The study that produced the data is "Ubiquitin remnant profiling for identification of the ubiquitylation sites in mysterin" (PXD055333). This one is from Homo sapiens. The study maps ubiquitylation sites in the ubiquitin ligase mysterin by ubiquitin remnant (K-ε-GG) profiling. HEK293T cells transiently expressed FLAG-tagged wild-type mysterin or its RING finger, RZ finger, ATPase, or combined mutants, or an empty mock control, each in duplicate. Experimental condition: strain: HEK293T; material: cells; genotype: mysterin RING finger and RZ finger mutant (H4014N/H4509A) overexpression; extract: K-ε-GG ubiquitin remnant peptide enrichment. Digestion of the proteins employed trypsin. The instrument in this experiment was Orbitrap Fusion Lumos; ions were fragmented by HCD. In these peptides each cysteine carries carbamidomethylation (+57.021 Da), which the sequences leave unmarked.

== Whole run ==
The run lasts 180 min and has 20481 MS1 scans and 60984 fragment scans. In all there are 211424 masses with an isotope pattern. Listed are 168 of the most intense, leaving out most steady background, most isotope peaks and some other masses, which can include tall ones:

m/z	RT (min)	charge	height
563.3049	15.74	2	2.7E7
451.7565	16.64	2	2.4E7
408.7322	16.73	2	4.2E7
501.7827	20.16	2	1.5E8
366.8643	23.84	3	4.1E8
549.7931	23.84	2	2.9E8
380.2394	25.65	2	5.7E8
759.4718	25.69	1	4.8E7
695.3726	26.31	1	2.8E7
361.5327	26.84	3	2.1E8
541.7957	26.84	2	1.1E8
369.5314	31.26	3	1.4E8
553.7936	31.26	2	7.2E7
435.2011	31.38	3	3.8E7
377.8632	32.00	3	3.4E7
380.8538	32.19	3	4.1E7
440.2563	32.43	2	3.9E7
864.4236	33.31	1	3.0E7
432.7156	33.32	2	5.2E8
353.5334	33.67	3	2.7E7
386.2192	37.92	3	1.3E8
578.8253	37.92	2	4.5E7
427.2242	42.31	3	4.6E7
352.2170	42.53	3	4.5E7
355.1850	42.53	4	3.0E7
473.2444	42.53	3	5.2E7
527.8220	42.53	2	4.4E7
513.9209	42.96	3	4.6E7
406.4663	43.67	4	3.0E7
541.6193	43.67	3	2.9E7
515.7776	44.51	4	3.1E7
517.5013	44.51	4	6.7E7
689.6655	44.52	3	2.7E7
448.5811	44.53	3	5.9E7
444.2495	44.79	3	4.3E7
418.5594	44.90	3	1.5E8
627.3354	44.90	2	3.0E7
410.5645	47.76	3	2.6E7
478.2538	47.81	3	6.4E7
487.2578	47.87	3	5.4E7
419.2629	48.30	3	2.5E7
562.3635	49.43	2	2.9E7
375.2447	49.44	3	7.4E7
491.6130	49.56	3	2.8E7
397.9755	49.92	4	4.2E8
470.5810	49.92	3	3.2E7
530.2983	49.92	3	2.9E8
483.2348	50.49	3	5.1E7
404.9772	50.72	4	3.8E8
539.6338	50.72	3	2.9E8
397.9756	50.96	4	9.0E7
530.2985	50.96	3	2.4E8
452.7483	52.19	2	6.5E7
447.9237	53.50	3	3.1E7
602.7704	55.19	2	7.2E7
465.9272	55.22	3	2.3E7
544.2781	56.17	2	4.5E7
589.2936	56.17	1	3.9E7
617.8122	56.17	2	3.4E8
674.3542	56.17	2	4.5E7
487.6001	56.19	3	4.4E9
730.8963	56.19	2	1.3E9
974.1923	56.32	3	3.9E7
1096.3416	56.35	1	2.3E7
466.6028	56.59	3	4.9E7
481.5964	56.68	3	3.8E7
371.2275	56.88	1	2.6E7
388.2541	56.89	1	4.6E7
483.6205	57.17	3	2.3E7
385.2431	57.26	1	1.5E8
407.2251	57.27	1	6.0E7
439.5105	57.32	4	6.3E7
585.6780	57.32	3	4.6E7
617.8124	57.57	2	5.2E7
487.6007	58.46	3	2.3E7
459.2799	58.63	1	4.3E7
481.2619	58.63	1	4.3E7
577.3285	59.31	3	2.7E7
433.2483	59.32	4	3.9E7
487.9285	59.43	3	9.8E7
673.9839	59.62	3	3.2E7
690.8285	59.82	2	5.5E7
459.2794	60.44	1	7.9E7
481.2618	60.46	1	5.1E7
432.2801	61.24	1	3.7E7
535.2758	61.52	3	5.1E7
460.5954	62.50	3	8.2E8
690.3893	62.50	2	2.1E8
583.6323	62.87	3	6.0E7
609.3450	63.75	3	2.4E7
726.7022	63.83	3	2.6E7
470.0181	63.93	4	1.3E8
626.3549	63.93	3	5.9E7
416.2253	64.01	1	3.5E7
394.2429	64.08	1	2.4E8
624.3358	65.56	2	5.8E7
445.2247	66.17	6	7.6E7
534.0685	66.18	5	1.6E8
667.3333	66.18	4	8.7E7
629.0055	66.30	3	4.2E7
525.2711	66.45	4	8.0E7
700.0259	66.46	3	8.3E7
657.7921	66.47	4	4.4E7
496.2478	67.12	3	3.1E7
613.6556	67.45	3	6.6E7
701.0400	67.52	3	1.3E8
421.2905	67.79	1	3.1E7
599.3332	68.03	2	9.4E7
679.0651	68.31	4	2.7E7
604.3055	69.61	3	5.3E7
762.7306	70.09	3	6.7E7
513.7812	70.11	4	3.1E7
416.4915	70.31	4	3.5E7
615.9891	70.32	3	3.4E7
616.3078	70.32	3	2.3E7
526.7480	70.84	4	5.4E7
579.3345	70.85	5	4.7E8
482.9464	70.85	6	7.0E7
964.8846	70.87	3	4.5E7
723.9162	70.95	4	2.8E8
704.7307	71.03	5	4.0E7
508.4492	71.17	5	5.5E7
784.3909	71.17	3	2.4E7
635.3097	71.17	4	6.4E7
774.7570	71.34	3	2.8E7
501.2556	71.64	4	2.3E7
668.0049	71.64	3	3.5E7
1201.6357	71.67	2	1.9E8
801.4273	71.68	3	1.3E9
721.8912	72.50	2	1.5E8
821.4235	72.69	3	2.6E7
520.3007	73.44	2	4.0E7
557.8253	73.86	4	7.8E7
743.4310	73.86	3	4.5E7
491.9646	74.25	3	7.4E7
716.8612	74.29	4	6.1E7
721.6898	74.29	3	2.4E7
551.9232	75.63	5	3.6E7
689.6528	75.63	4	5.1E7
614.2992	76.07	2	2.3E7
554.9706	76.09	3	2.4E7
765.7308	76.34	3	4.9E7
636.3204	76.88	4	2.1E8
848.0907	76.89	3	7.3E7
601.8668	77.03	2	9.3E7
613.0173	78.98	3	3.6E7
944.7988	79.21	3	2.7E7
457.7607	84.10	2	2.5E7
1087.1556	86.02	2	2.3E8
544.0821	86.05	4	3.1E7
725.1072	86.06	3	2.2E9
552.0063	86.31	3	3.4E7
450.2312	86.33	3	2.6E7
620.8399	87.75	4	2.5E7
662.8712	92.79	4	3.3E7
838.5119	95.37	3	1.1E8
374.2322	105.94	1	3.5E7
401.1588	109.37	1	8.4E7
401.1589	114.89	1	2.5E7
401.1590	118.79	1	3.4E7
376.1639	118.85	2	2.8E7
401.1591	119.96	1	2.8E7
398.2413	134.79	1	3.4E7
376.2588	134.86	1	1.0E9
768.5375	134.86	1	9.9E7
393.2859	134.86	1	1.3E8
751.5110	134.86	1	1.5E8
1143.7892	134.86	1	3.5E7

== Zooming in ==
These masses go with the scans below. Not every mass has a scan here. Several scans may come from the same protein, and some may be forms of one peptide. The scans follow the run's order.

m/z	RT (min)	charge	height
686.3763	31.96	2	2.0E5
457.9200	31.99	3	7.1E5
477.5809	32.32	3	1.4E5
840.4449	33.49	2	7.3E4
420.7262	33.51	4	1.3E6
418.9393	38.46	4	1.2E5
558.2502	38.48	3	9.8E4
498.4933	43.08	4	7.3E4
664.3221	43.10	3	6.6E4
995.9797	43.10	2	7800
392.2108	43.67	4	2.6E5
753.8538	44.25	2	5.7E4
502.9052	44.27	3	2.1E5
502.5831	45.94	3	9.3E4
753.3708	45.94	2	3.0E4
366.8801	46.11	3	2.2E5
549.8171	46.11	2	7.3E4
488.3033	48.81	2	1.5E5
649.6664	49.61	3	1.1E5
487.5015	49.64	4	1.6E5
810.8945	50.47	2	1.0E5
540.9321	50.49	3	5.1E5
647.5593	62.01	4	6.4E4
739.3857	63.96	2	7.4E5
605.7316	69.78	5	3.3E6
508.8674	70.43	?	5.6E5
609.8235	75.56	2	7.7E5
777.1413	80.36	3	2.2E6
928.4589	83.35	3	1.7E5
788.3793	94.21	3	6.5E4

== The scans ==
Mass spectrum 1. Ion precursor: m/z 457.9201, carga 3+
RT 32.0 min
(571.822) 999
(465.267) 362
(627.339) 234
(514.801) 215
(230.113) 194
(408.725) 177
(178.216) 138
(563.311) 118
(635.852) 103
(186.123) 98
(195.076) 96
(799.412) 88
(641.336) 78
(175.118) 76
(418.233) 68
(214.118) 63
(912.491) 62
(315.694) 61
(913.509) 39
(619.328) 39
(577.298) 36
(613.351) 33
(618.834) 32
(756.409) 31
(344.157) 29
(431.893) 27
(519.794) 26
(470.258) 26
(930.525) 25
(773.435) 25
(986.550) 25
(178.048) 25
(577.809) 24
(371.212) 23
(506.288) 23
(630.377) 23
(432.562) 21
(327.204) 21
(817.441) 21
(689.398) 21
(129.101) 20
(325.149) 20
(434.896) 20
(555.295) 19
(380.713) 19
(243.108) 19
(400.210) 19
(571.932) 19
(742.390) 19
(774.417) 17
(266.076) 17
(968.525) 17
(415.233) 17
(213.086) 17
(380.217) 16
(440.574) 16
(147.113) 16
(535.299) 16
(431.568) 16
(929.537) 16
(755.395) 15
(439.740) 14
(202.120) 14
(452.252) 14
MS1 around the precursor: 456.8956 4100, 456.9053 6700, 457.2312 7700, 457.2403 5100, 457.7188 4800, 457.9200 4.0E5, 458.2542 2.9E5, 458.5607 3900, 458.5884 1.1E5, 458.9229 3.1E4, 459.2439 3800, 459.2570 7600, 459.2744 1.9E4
Peptide matches:
- TQNVLGEK(gg)GRR (0.99)
Peak annotations: 571.822 y9++; 465.267 y7++; 627.339 y10-NH3++; 514.801 y8++; 230.113 b2; 408.725 y6++; 563.311 y9-NH3++; 635.852 y10++; 186.123 internal NV-CO; 799.412 y6-NH3; 175.118 y1; 214.118 internal NV; 912.491 y7-NH3; 315.694 y4++; 613.351 y4-NH3; 344.157 b3; 371.212 y3-NH3; 506.288 y8-NH3++; 630.377 y4; 327.204 internal NVL; 243.108 internal QN; 400.210 y6-NH3++; 742.390 y5-NH3; 213.086 b2-NH3; 380.217 y5++; 929.537 y7; 202.120 a2

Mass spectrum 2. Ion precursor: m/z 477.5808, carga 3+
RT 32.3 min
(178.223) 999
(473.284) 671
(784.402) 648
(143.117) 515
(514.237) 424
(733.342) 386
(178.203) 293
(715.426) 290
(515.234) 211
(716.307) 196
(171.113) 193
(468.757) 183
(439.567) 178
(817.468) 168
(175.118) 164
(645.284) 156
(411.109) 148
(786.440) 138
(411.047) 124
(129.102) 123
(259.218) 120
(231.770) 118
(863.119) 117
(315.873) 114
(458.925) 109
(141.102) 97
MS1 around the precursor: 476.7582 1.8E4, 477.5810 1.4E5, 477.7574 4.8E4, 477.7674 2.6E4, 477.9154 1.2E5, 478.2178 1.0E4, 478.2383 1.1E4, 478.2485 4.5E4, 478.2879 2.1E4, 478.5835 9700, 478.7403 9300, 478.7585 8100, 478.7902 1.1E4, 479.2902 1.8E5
Peptide matches:
- RNENMAK(gg)GLQR (0.99)
Peak annotations: 473.284 y4; 514.237 b4; 715.426 y5; 716.307 b6; 175.118 y1; 645.284 b5

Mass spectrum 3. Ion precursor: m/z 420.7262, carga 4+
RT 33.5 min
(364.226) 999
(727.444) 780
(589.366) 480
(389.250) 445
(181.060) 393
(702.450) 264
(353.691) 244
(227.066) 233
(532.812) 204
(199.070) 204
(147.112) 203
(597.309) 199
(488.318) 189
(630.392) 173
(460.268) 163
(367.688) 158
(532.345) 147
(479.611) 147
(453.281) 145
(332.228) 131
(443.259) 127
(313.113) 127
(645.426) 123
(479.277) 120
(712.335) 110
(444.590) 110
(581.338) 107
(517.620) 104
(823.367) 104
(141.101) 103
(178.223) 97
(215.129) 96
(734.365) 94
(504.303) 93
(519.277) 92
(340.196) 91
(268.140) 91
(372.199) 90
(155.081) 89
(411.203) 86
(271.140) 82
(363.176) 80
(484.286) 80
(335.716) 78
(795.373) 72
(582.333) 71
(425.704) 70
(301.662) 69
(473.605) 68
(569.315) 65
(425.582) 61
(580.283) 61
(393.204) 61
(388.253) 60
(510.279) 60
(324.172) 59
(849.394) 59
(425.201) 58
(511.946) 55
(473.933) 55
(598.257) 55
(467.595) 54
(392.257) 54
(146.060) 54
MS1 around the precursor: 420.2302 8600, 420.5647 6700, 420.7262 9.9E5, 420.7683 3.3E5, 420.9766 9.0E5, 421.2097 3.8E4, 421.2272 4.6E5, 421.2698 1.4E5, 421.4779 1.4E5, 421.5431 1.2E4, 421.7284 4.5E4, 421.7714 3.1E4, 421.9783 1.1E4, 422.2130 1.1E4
Peptide matches:
- EDSQRPGAHLTVK(gg)K (0.98)
Peak annotations: 589.366 y4; 389.250 y2; 702.450 y5; 227.066 b2-H2O; 532.812 y9++; 147.112 y1; 488.318 y3; 479.611 y12+++ isotope; 443.259 internal TVK(gg); 479.277 y12+++; 517.620 y13+++; 823.367 b8-H2O; 372.199 internal SQR; 363.176 internal PGAH; 484.286 y8++; 598.257 b5-H2O

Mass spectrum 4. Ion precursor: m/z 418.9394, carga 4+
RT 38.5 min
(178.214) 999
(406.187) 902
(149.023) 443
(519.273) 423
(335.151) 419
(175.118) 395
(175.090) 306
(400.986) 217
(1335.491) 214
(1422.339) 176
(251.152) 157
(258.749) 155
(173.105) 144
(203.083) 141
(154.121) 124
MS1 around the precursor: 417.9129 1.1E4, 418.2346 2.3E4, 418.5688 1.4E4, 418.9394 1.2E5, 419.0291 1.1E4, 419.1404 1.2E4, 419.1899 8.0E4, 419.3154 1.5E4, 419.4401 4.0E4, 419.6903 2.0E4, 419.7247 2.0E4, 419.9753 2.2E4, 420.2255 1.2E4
Peptide matches:
- MAPDHEK(gg)ACIACR (0.90)
Peak annotations: 406.187 y3; 519.273 y4; 335.151 y2; 175.118 y1; 175.090 a2; 203.083 b2

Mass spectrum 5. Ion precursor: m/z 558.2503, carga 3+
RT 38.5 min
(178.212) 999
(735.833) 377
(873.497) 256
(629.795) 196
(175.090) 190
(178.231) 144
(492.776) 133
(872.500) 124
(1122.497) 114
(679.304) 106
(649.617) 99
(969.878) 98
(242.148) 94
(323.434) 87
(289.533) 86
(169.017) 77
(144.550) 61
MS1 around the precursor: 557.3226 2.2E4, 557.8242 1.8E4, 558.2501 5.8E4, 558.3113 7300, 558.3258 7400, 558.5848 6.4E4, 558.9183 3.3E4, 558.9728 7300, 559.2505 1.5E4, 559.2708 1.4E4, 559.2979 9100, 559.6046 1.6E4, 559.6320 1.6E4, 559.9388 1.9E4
Peptide matches:
- MAPDHEK(gg)ACIACR (0.90)
Peak annotations: 735.833 y11++; 629.795 y9++; 175.090 a2; 679.304 y5

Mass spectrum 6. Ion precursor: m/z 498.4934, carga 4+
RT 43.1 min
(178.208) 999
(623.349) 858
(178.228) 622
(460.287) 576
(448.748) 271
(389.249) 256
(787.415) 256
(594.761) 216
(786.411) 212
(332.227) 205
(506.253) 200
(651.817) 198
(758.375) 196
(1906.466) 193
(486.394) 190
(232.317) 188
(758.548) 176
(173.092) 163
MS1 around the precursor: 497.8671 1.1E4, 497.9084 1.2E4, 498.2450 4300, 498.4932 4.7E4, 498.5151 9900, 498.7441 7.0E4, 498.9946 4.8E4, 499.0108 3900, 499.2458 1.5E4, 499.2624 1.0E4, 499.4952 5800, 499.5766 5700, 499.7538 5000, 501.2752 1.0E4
Peptide matches:
- EAETFKEQGNAYYAK(gg)K (0.85)
Peak annotations: 623.349 y4; 460.287 y3; 389.249 y2; 594.761 b11-NH3++; 786.411 y5; 506.253 y8-NH3++; 173.092 a2

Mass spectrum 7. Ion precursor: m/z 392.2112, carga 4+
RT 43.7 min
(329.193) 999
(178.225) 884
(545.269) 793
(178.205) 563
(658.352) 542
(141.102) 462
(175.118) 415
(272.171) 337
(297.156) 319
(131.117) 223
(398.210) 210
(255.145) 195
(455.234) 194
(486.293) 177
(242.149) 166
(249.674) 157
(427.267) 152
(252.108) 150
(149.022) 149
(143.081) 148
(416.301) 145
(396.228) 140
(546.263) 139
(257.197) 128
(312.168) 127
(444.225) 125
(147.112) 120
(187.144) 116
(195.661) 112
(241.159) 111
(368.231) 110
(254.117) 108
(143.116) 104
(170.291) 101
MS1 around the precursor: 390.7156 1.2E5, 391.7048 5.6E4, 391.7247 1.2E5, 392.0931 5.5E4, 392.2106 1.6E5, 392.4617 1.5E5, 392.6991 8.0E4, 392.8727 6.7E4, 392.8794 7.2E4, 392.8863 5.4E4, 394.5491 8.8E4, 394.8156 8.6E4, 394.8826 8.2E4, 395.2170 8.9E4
Peptide matches: unknown

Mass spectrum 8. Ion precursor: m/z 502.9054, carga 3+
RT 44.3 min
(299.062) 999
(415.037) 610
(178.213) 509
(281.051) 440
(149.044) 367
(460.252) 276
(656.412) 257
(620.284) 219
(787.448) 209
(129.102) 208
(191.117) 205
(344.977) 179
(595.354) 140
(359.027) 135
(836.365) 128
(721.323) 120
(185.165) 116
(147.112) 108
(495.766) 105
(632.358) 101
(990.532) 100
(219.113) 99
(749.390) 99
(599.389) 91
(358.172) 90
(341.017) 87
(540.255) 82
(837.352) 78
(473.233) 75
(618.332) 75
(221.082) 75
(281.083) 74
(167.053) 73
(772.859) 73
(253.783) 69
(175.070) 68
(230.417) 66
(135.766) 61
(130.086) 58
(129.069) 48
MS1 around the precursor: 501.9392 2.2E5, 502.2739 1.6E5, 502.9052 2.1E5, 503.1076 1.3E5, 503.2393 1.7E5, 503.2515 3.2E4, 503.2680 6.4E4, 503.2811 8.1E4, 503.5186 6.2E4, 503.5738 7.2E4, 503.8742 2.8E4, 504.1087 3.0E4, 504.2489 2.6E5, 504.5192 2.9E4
Peptide matches:
- EWLK(gg)DTCGANAK (0.90)
Peak annotations: 460.252 y5; 620.284 y6; 129.102 y1-H2O; 836.365 y8; 721.323 y7; 147.112 y1; 130.086 y1-NH3

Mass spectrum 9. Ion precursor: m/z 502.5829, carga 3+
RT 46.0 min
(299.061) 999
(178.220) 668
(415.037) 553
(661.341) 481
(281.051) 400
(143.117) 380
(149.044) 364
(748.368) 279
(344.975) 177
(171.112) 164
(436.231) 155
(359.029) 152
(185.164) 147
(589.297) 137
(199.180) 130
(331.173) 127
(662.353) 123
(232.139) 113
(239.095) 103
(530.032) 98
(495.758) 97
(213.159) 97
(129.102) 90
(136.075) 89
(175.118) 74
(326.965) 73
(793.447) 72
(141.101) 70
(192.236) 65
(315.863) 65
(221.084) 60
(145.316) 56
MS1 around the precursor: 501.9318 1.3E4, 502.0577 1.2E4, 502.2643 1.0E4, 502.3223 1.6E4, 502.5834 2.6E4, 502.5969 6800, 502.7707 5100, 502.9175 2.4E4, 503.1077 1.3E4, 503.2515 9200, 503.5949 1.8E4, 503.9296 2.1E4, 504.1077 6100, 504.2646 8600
Peptide matches:
- GLEDTK(gg)SPQFNR (0.99)
Peak annotations: 661.341 y5; 143.117 a2; 748.368 y6; 171.112 b2; 436.231 y3; 331.173 y5++; 495.758 y7++; 175.118 y1

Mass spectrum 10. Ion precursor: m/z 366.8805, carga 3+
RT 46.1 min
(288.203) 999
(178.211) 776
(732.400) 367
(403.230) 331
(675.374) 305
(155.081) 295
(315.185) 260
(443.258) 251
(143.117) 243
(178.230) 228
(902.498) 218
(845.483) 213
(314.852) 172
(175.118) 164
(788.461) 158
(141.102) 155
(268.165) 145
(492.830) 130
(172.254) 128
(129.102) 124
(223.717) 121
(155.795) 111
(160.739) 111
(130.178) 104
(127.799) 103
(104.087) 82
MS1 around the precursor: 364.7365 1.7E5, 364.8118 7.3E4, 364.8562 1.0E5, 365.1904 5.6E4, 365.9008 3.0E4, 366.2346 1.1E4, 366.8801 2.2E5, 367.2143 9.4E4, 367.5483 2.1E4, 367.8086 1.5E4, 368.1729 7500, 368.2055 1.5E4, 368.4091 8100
Peptide matches:
- VPGISK(gg)DLR (0.99)
Peak annotations: 288.203 y2; 732.400 y5; 403.230 y3; 443.258 internal ISK(gg); 902.498 y7; 845.483 y6; 175.118 y1; 268.165 internal PGI

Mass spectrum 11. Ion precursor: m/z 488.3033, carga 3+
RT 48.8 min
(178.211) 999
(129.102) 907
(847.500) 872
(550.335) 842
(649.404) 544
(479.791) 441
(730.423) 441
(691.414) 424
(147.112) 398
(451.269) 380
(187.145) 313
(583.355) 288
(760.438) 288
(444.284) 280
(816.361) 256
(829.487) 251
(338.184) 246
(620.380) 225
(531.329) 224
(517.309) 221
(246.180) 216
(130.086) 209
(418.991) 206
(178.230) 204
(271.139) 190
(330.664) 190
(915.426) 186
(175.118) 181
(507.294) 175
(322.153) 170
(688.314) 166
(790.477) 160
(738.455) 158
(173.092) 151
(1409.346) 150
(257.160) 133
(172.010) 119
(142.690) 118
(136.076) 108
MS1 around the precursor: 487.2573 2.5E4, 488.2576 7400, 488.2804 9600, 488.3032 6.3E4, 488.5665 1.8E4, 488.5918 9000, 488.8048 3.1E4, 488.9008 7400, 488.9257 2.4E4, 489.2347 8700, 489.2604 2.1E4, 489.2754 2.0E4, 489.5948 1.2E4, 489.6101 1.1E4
Peptide matches: no peptide assigned

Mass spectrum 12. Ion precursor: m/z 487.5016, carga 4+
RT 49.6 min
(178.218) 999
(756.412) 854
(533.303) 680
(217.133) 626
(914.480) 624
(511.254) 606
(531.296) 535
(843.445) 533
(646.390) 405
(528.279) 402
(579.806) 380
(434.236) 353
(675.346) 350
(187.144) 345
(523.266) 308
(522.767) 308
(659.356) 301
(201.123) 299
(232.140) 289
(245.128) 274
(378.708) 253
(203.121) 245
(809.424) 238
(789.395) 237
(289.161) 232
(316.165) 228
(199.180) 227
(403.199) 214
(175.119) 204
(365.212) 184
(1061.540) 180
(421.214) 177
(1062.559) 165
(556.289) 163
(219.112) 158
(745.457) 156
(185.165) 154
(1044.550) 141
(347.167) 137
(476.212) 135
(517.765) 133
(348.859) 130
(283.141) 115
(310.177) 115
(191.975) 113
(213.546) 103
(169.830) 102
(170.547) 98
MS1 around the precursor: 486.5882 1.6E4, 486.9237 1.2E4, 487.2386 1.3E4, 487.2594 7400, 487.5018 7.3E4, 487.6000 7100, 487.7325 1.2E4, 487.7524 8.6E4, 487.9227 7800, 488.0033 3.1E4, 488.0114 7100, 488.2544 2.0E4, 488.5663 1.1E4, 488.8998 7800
Peptide matches:
- KVEGNFNPFASPQK(gg)NR (0.99)
Peak annotations: 756.412 y5; 217.133 internal PF-CO; 914.480 y7; 511.254 b5-NH3; 531.296 y3; 843.445 y6; 528.279 b5; 579.806 y9++; 675.346 b6; 523.266 y8-NH3++ isotope; 522.767 y8-NH3++; 659.356 y4; 245.128 internal PF; 378.708 y5++; 789.395 b7; 289.161 y2; 316.165 internal PFA; 403.199 internal PFAS; 175.119 y1; 1061.540 y8; 219.112 internal FA

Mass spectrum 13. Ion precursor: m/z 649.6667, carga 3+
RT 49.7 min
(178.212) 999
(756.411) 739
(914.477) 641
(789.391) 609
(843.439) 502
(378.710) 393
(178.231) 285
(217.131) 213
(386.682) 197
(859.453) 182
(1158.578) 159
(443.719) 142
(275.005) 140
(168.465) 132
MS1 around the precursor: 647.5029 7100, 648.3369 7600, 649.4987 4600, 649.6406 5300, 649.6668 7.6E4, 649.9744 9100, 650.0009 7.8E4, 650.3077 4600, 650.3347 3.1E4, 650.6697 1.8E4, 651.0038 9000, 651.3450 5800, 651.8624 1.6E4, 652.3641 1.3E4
The same neutral mass as scan 12, at another charge and at about the same time. Shared peaks include that scan's b7, y5, y5++, y6 and y7.
Peptide matches:
- KVEGNFNPFASPQK(gg)NR (0.90)
Peak annotations: 756.411 y5; 914.477 y7; 789.391 b7; 843.439 y6; 378.710 y5++; 386.682 b7-NH3++; 443.719 b8++

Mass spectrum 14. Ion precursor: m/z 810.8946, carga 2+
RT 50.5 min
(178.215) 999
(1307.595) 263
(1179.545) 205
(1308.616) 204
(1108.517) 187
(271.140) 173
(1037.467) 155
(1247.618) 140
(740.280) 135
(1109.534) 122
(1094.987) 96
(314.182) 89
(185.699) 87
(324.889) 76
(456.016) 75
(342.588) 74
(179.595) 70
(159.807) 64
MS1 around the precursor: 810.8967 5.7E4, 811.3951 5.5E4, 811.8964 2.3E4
Peptide matches:
- AK(gg)QAATMSEVEWR (0.90)
Peak annotations: 1307.595 y11; 1179.545 y10; 1108.517 y9; 271.140 internal QAA; 1037.467 y8; 314.182 b2

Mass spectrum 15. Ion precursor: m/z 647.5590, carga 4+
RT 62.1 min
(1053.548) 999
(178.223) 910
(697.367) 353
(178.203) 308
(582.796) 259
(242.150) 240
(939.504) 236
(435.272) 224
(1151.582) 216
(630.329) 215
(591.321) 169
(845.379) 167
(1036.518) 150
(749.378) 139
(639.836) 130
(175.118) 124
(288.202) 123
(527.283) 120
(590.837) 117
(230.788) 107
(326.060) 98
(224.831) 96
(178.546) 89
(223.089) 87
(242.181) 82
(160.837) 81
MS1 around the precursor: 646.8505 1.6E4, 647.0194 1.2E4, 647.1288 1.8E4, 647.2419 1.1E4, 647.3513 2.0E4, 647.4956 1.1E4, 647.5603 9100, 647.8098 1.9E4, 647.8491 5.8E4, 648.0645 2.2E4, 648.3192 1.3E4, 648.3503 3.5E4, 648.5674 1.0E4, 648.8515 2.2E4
Peptide matches: unidentified

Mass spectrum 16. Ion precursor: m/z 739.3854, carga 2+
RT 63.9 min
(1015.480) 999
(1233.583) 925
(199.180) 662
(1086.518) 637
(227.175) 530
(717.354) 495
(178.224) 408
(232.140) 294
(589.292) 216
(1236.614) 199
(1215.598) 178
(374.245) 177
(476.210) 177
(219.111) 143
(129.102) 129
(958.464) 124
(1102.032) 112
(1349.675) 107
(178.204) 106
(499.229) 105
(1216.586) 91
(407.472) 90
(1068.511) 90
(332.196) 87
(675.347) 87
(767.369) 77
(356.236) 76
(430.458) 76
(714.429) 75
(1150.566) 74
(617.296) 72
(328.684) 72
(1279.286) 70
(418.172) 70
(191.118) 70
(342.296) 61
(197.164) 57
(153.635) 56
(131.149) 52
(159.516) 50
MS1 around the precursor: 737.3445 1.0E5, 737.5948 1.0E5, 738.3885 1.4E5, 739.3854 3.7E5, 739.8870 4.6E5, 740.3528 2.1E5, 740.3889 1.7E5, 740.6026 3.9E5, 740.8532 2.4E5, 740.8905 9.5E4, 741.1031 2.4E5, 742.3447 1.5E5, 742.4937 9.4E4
Peptide matches: no reliable match

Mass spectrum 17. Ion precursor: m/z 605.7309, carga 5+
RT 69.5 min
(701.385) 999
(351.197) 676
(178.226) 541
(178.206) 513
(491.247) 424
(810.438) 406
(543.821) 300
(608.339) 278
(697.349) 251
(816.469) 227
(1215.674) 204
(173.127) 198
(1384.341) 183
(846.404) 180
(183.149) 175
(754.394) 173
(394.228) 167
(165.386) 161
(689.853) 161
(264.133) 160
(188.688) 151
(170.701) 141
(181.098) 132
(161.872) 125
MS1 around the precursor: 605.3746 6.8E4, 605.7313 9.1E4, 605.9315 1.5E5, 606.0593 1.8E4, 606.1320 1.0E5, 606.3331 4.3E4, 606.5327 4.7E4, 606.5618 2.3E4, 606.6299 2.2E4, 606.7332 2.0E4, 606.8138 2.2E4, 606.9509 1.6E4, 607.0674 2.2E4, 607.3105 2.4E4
Peptide matches:
- KPLPDHVSIVEPK(gg)DEILPTTPISEQK (0.60)
Peak annotations: 701.385 y6; 351.197 y6++; 491.247 y4; 810.438 internal PK(gg)DEIL; 543.821 b10++; 608.339 b11++; 697.349 internal PK(gg)DEI; 1215.674 b11; 394.228 b7++

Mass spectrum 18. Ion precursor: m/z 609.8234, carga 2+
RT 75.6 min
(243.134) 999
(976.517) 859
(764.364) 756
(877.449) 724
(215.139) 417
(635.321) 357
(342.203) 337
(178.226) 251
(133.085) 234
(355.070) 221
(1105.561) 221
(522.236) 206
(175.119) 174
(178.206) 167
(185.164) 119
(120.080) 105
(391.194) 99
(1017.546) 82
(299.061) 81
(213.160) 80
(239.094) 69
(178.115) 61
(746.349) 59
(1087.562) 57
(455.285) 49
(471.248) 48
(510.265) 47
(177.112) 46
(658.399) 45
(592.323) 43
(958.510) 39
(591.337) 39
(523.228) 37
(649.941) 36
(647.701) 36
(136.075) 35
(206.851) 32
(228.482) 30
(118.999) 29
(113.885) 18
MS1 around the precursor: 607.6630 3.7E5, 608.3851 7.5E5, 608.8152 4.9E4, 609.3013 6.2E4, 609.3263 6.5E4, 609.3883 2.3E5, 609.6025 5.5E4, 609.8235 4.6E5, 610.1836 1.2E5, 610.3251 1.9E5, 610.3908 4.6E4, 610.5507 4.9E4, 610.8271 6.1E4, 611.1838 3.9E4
Peptide matches:
- IEVIEIMTDR (0.99)
Peak annotations: 243.134 b2; 976.517 y8; 764.364 y6; 877.449 y7; 215.139 a2; 635.321 y5; 342.203 b3; 1105.561 y9; 522.236 y4; 175.119 y1; 185.164 internal VI-CO; 391.194 y3; 213.160 internal VI; 746.349 y6-H2O; 455.285 b4; 471.248 internal EVIE; 958.510 y8-H2O

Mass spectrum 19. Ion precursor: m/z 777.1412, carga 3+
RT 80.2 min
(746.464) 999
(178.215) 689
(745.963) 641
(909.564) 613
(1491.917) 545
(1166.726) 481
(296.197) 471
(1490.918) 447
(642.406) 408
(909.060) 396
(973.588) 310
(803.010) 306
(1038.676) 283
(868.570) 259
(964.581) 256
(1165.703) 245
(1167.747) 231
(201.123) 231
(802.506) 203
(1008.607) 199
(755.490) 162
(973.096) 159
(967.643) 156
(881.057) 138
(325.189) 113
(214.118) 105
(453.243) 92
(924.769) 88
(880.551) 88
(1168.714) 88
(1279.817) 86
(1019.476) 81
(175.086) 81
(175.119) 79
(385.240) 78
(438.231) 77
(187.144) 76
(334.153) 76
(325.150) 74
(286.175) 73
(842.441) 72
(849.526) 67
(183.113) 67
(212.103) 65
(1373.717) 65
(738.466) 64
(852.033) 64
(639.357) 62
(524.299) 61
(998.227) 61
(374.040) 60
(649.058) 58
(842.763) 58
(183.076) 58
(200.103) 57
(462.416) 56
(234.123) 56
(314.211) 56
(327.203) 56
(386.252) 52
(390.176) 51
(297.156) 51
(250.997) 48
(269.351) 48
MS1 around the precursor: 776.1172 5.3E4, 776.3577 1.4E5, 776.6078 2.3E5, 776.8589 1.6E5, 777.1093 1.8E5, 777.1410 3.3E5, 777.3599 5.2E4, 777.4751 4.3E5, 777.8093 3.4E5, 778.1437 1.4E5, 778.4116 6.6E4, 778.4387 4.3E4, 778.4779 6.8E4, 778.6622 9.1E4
Peptide matches: unassigned

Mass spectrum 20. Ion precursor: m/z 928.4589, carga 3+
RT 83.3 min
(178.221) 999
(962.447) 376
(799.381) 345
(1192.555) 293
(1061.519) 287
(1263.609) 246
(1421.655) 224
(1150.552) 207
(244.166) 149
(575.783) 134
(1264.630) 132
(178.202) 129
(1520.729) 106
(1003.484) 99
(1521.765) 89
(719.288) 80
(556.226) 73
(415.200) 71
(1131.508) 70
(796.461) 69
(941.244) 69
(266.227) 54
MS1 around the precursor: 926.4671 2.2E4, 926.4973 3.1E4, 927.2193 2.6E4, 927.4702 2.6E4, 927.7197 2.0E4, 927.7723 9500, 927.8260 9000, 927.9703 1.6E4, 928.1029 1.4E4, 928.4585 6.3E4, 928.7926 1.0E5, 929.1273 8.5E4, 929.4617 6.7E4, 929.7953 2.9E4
Peptide matches:
- LGK(gg)DPNTYFIVGTAMVYPEEAEPK (0.90)
Peak annotations: 962.447 y8; 799.381 y7; 1192.555 y10; 1061.519 y9; 1421.655 y13; 1150.552 b9; 244.166 y2; 575.783 b9++; 1520.729 y14; 1003.484 b8; 556.226 internal PEEAE

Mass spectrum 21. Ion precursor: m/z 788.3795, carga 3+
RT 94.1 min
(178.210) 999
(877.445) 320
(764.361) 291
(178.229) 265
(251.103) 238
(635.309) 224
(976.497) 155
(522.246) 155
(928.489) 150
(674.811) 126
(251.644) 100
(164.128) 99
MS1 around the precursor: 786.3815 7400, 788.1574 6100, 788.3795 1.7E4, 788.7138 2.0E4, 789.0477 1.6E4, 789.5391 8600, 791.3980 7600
Compared with scan 18, this peptide measures about 1144.48 Da heavier. The peaks in common include scan 18's y5, y6, y7 and y8.
Peptide matches:
- DYFEQYGK(gg)IEVIEIMTDR (0.60)
Peak annotations: 877.445 y7; 764.361 y6; 251.103 a2; 635.309 y5; 976.497 y8

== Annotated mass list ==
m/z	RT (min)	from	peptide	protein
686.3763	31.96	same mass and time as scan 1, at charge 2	TQNVLGEK(gg)GRR	RPS3
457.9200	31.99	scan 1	TQNVLGEK(gg)GRR	RPS3
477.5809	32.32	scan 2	RNENMAK(gg)GLQR	SRP68
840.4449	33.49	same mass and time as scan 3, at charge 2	EDSQRPGAHLTVK(gg)K	HNRNPA1 (or a close relative)
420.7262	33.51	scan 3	EDSQRPGAHLTVK(gg)K	HNRNPA1 (or a close relative)
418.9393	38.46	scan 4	MAPDHEK(gg)ACIACR	DNAJC7
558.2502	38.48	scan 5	MAPDHEK(gg)ACIACR	DNAJC7
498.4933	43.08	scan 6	EAETFKEQGNAYYAK(gg)K	DNAJC7
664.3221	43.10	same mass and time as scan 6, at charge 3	EAETFKEQGNAYYAK(gg)K	DNAJC7
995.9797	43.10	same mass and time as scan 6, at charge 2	EAETFKEQGNAYYAK(gg)K	DNAJC7
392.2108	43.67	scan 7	no label	-
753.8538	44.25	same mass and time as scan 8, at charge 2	EWLK(gg)DTCGANAK	BANF1
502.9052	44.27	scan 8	EWLK(gg)DTCGANAK	BANF1
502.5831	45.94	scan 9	GLEDTK(gg)SPQFNR	PDS5B (or a close relative)
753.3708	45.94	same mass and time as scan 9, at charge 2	GLEDTK(gg)SPQFNR	PDS5B (or a close relative)
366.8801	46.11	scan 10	VPGISK(gg)DLR	VPS45
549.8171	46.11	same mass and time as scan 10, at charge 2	VPGISK(gg)DLR	VPS45
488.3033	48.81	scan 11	no label	-
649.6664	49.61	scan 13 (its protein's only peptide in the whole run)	KVEGNFNPFASPQK(gg)NR	ILRUN (rests on one peptide)
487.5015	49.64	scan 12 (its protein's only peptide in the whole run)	KVEGNFNPFASPQK(gg)NR	ILRUN (rests on one peptide)
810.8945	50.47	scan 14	AK(gg)QAATMSEVEWR	SRP68
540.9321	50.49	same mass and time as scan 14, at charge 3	AK(gg)QAATMSEVEWR	SRP68
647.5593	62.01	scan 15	no label	-
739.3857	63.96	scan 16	no label	-
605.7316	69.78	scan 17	KPLPDHVSIVEPK(gg)DEILPTTPISEQK (uncertain)	RPS3, if the peptide is right
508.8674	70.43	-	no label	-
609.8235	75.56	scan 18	IEVIEIMTDR	HNRNPA1 (or a close relative)
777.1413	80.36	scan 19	no label	-
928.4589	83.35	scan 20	LGK(gg)DPNTYFIVGTAMVYPEEAEPK	DDB1
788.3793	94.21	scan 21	DYFEQYGK(gg)IEVIEIMTDR (uncertain)	HNRNPA1 (or a close relative), if the peptide is right

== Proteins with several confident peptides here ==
- Scans 2 and 14: 2 peptides of Signal recognition particle subunit SRP68 (SRP68, Q9UHB9). These scans cover residues 287-299 and 394-404 of its 627 residues.
- Scans 3 and 18: 2 peptides of Heterogeneous nuclear ribonucleoprotein A1 (HNRNPA1, P09651). These scans cover residues 93-106 and 131-140 of its 372 residues. Each could also come from a close relative. Scan 21 may belong here too.
- Scans 4, 5 and 6: 2 peptides of DnaJ homolog subfamily C member 7 (DNAJC7, Q99615). These scans cover residues 27-42 and 239-251 of its 494 residues.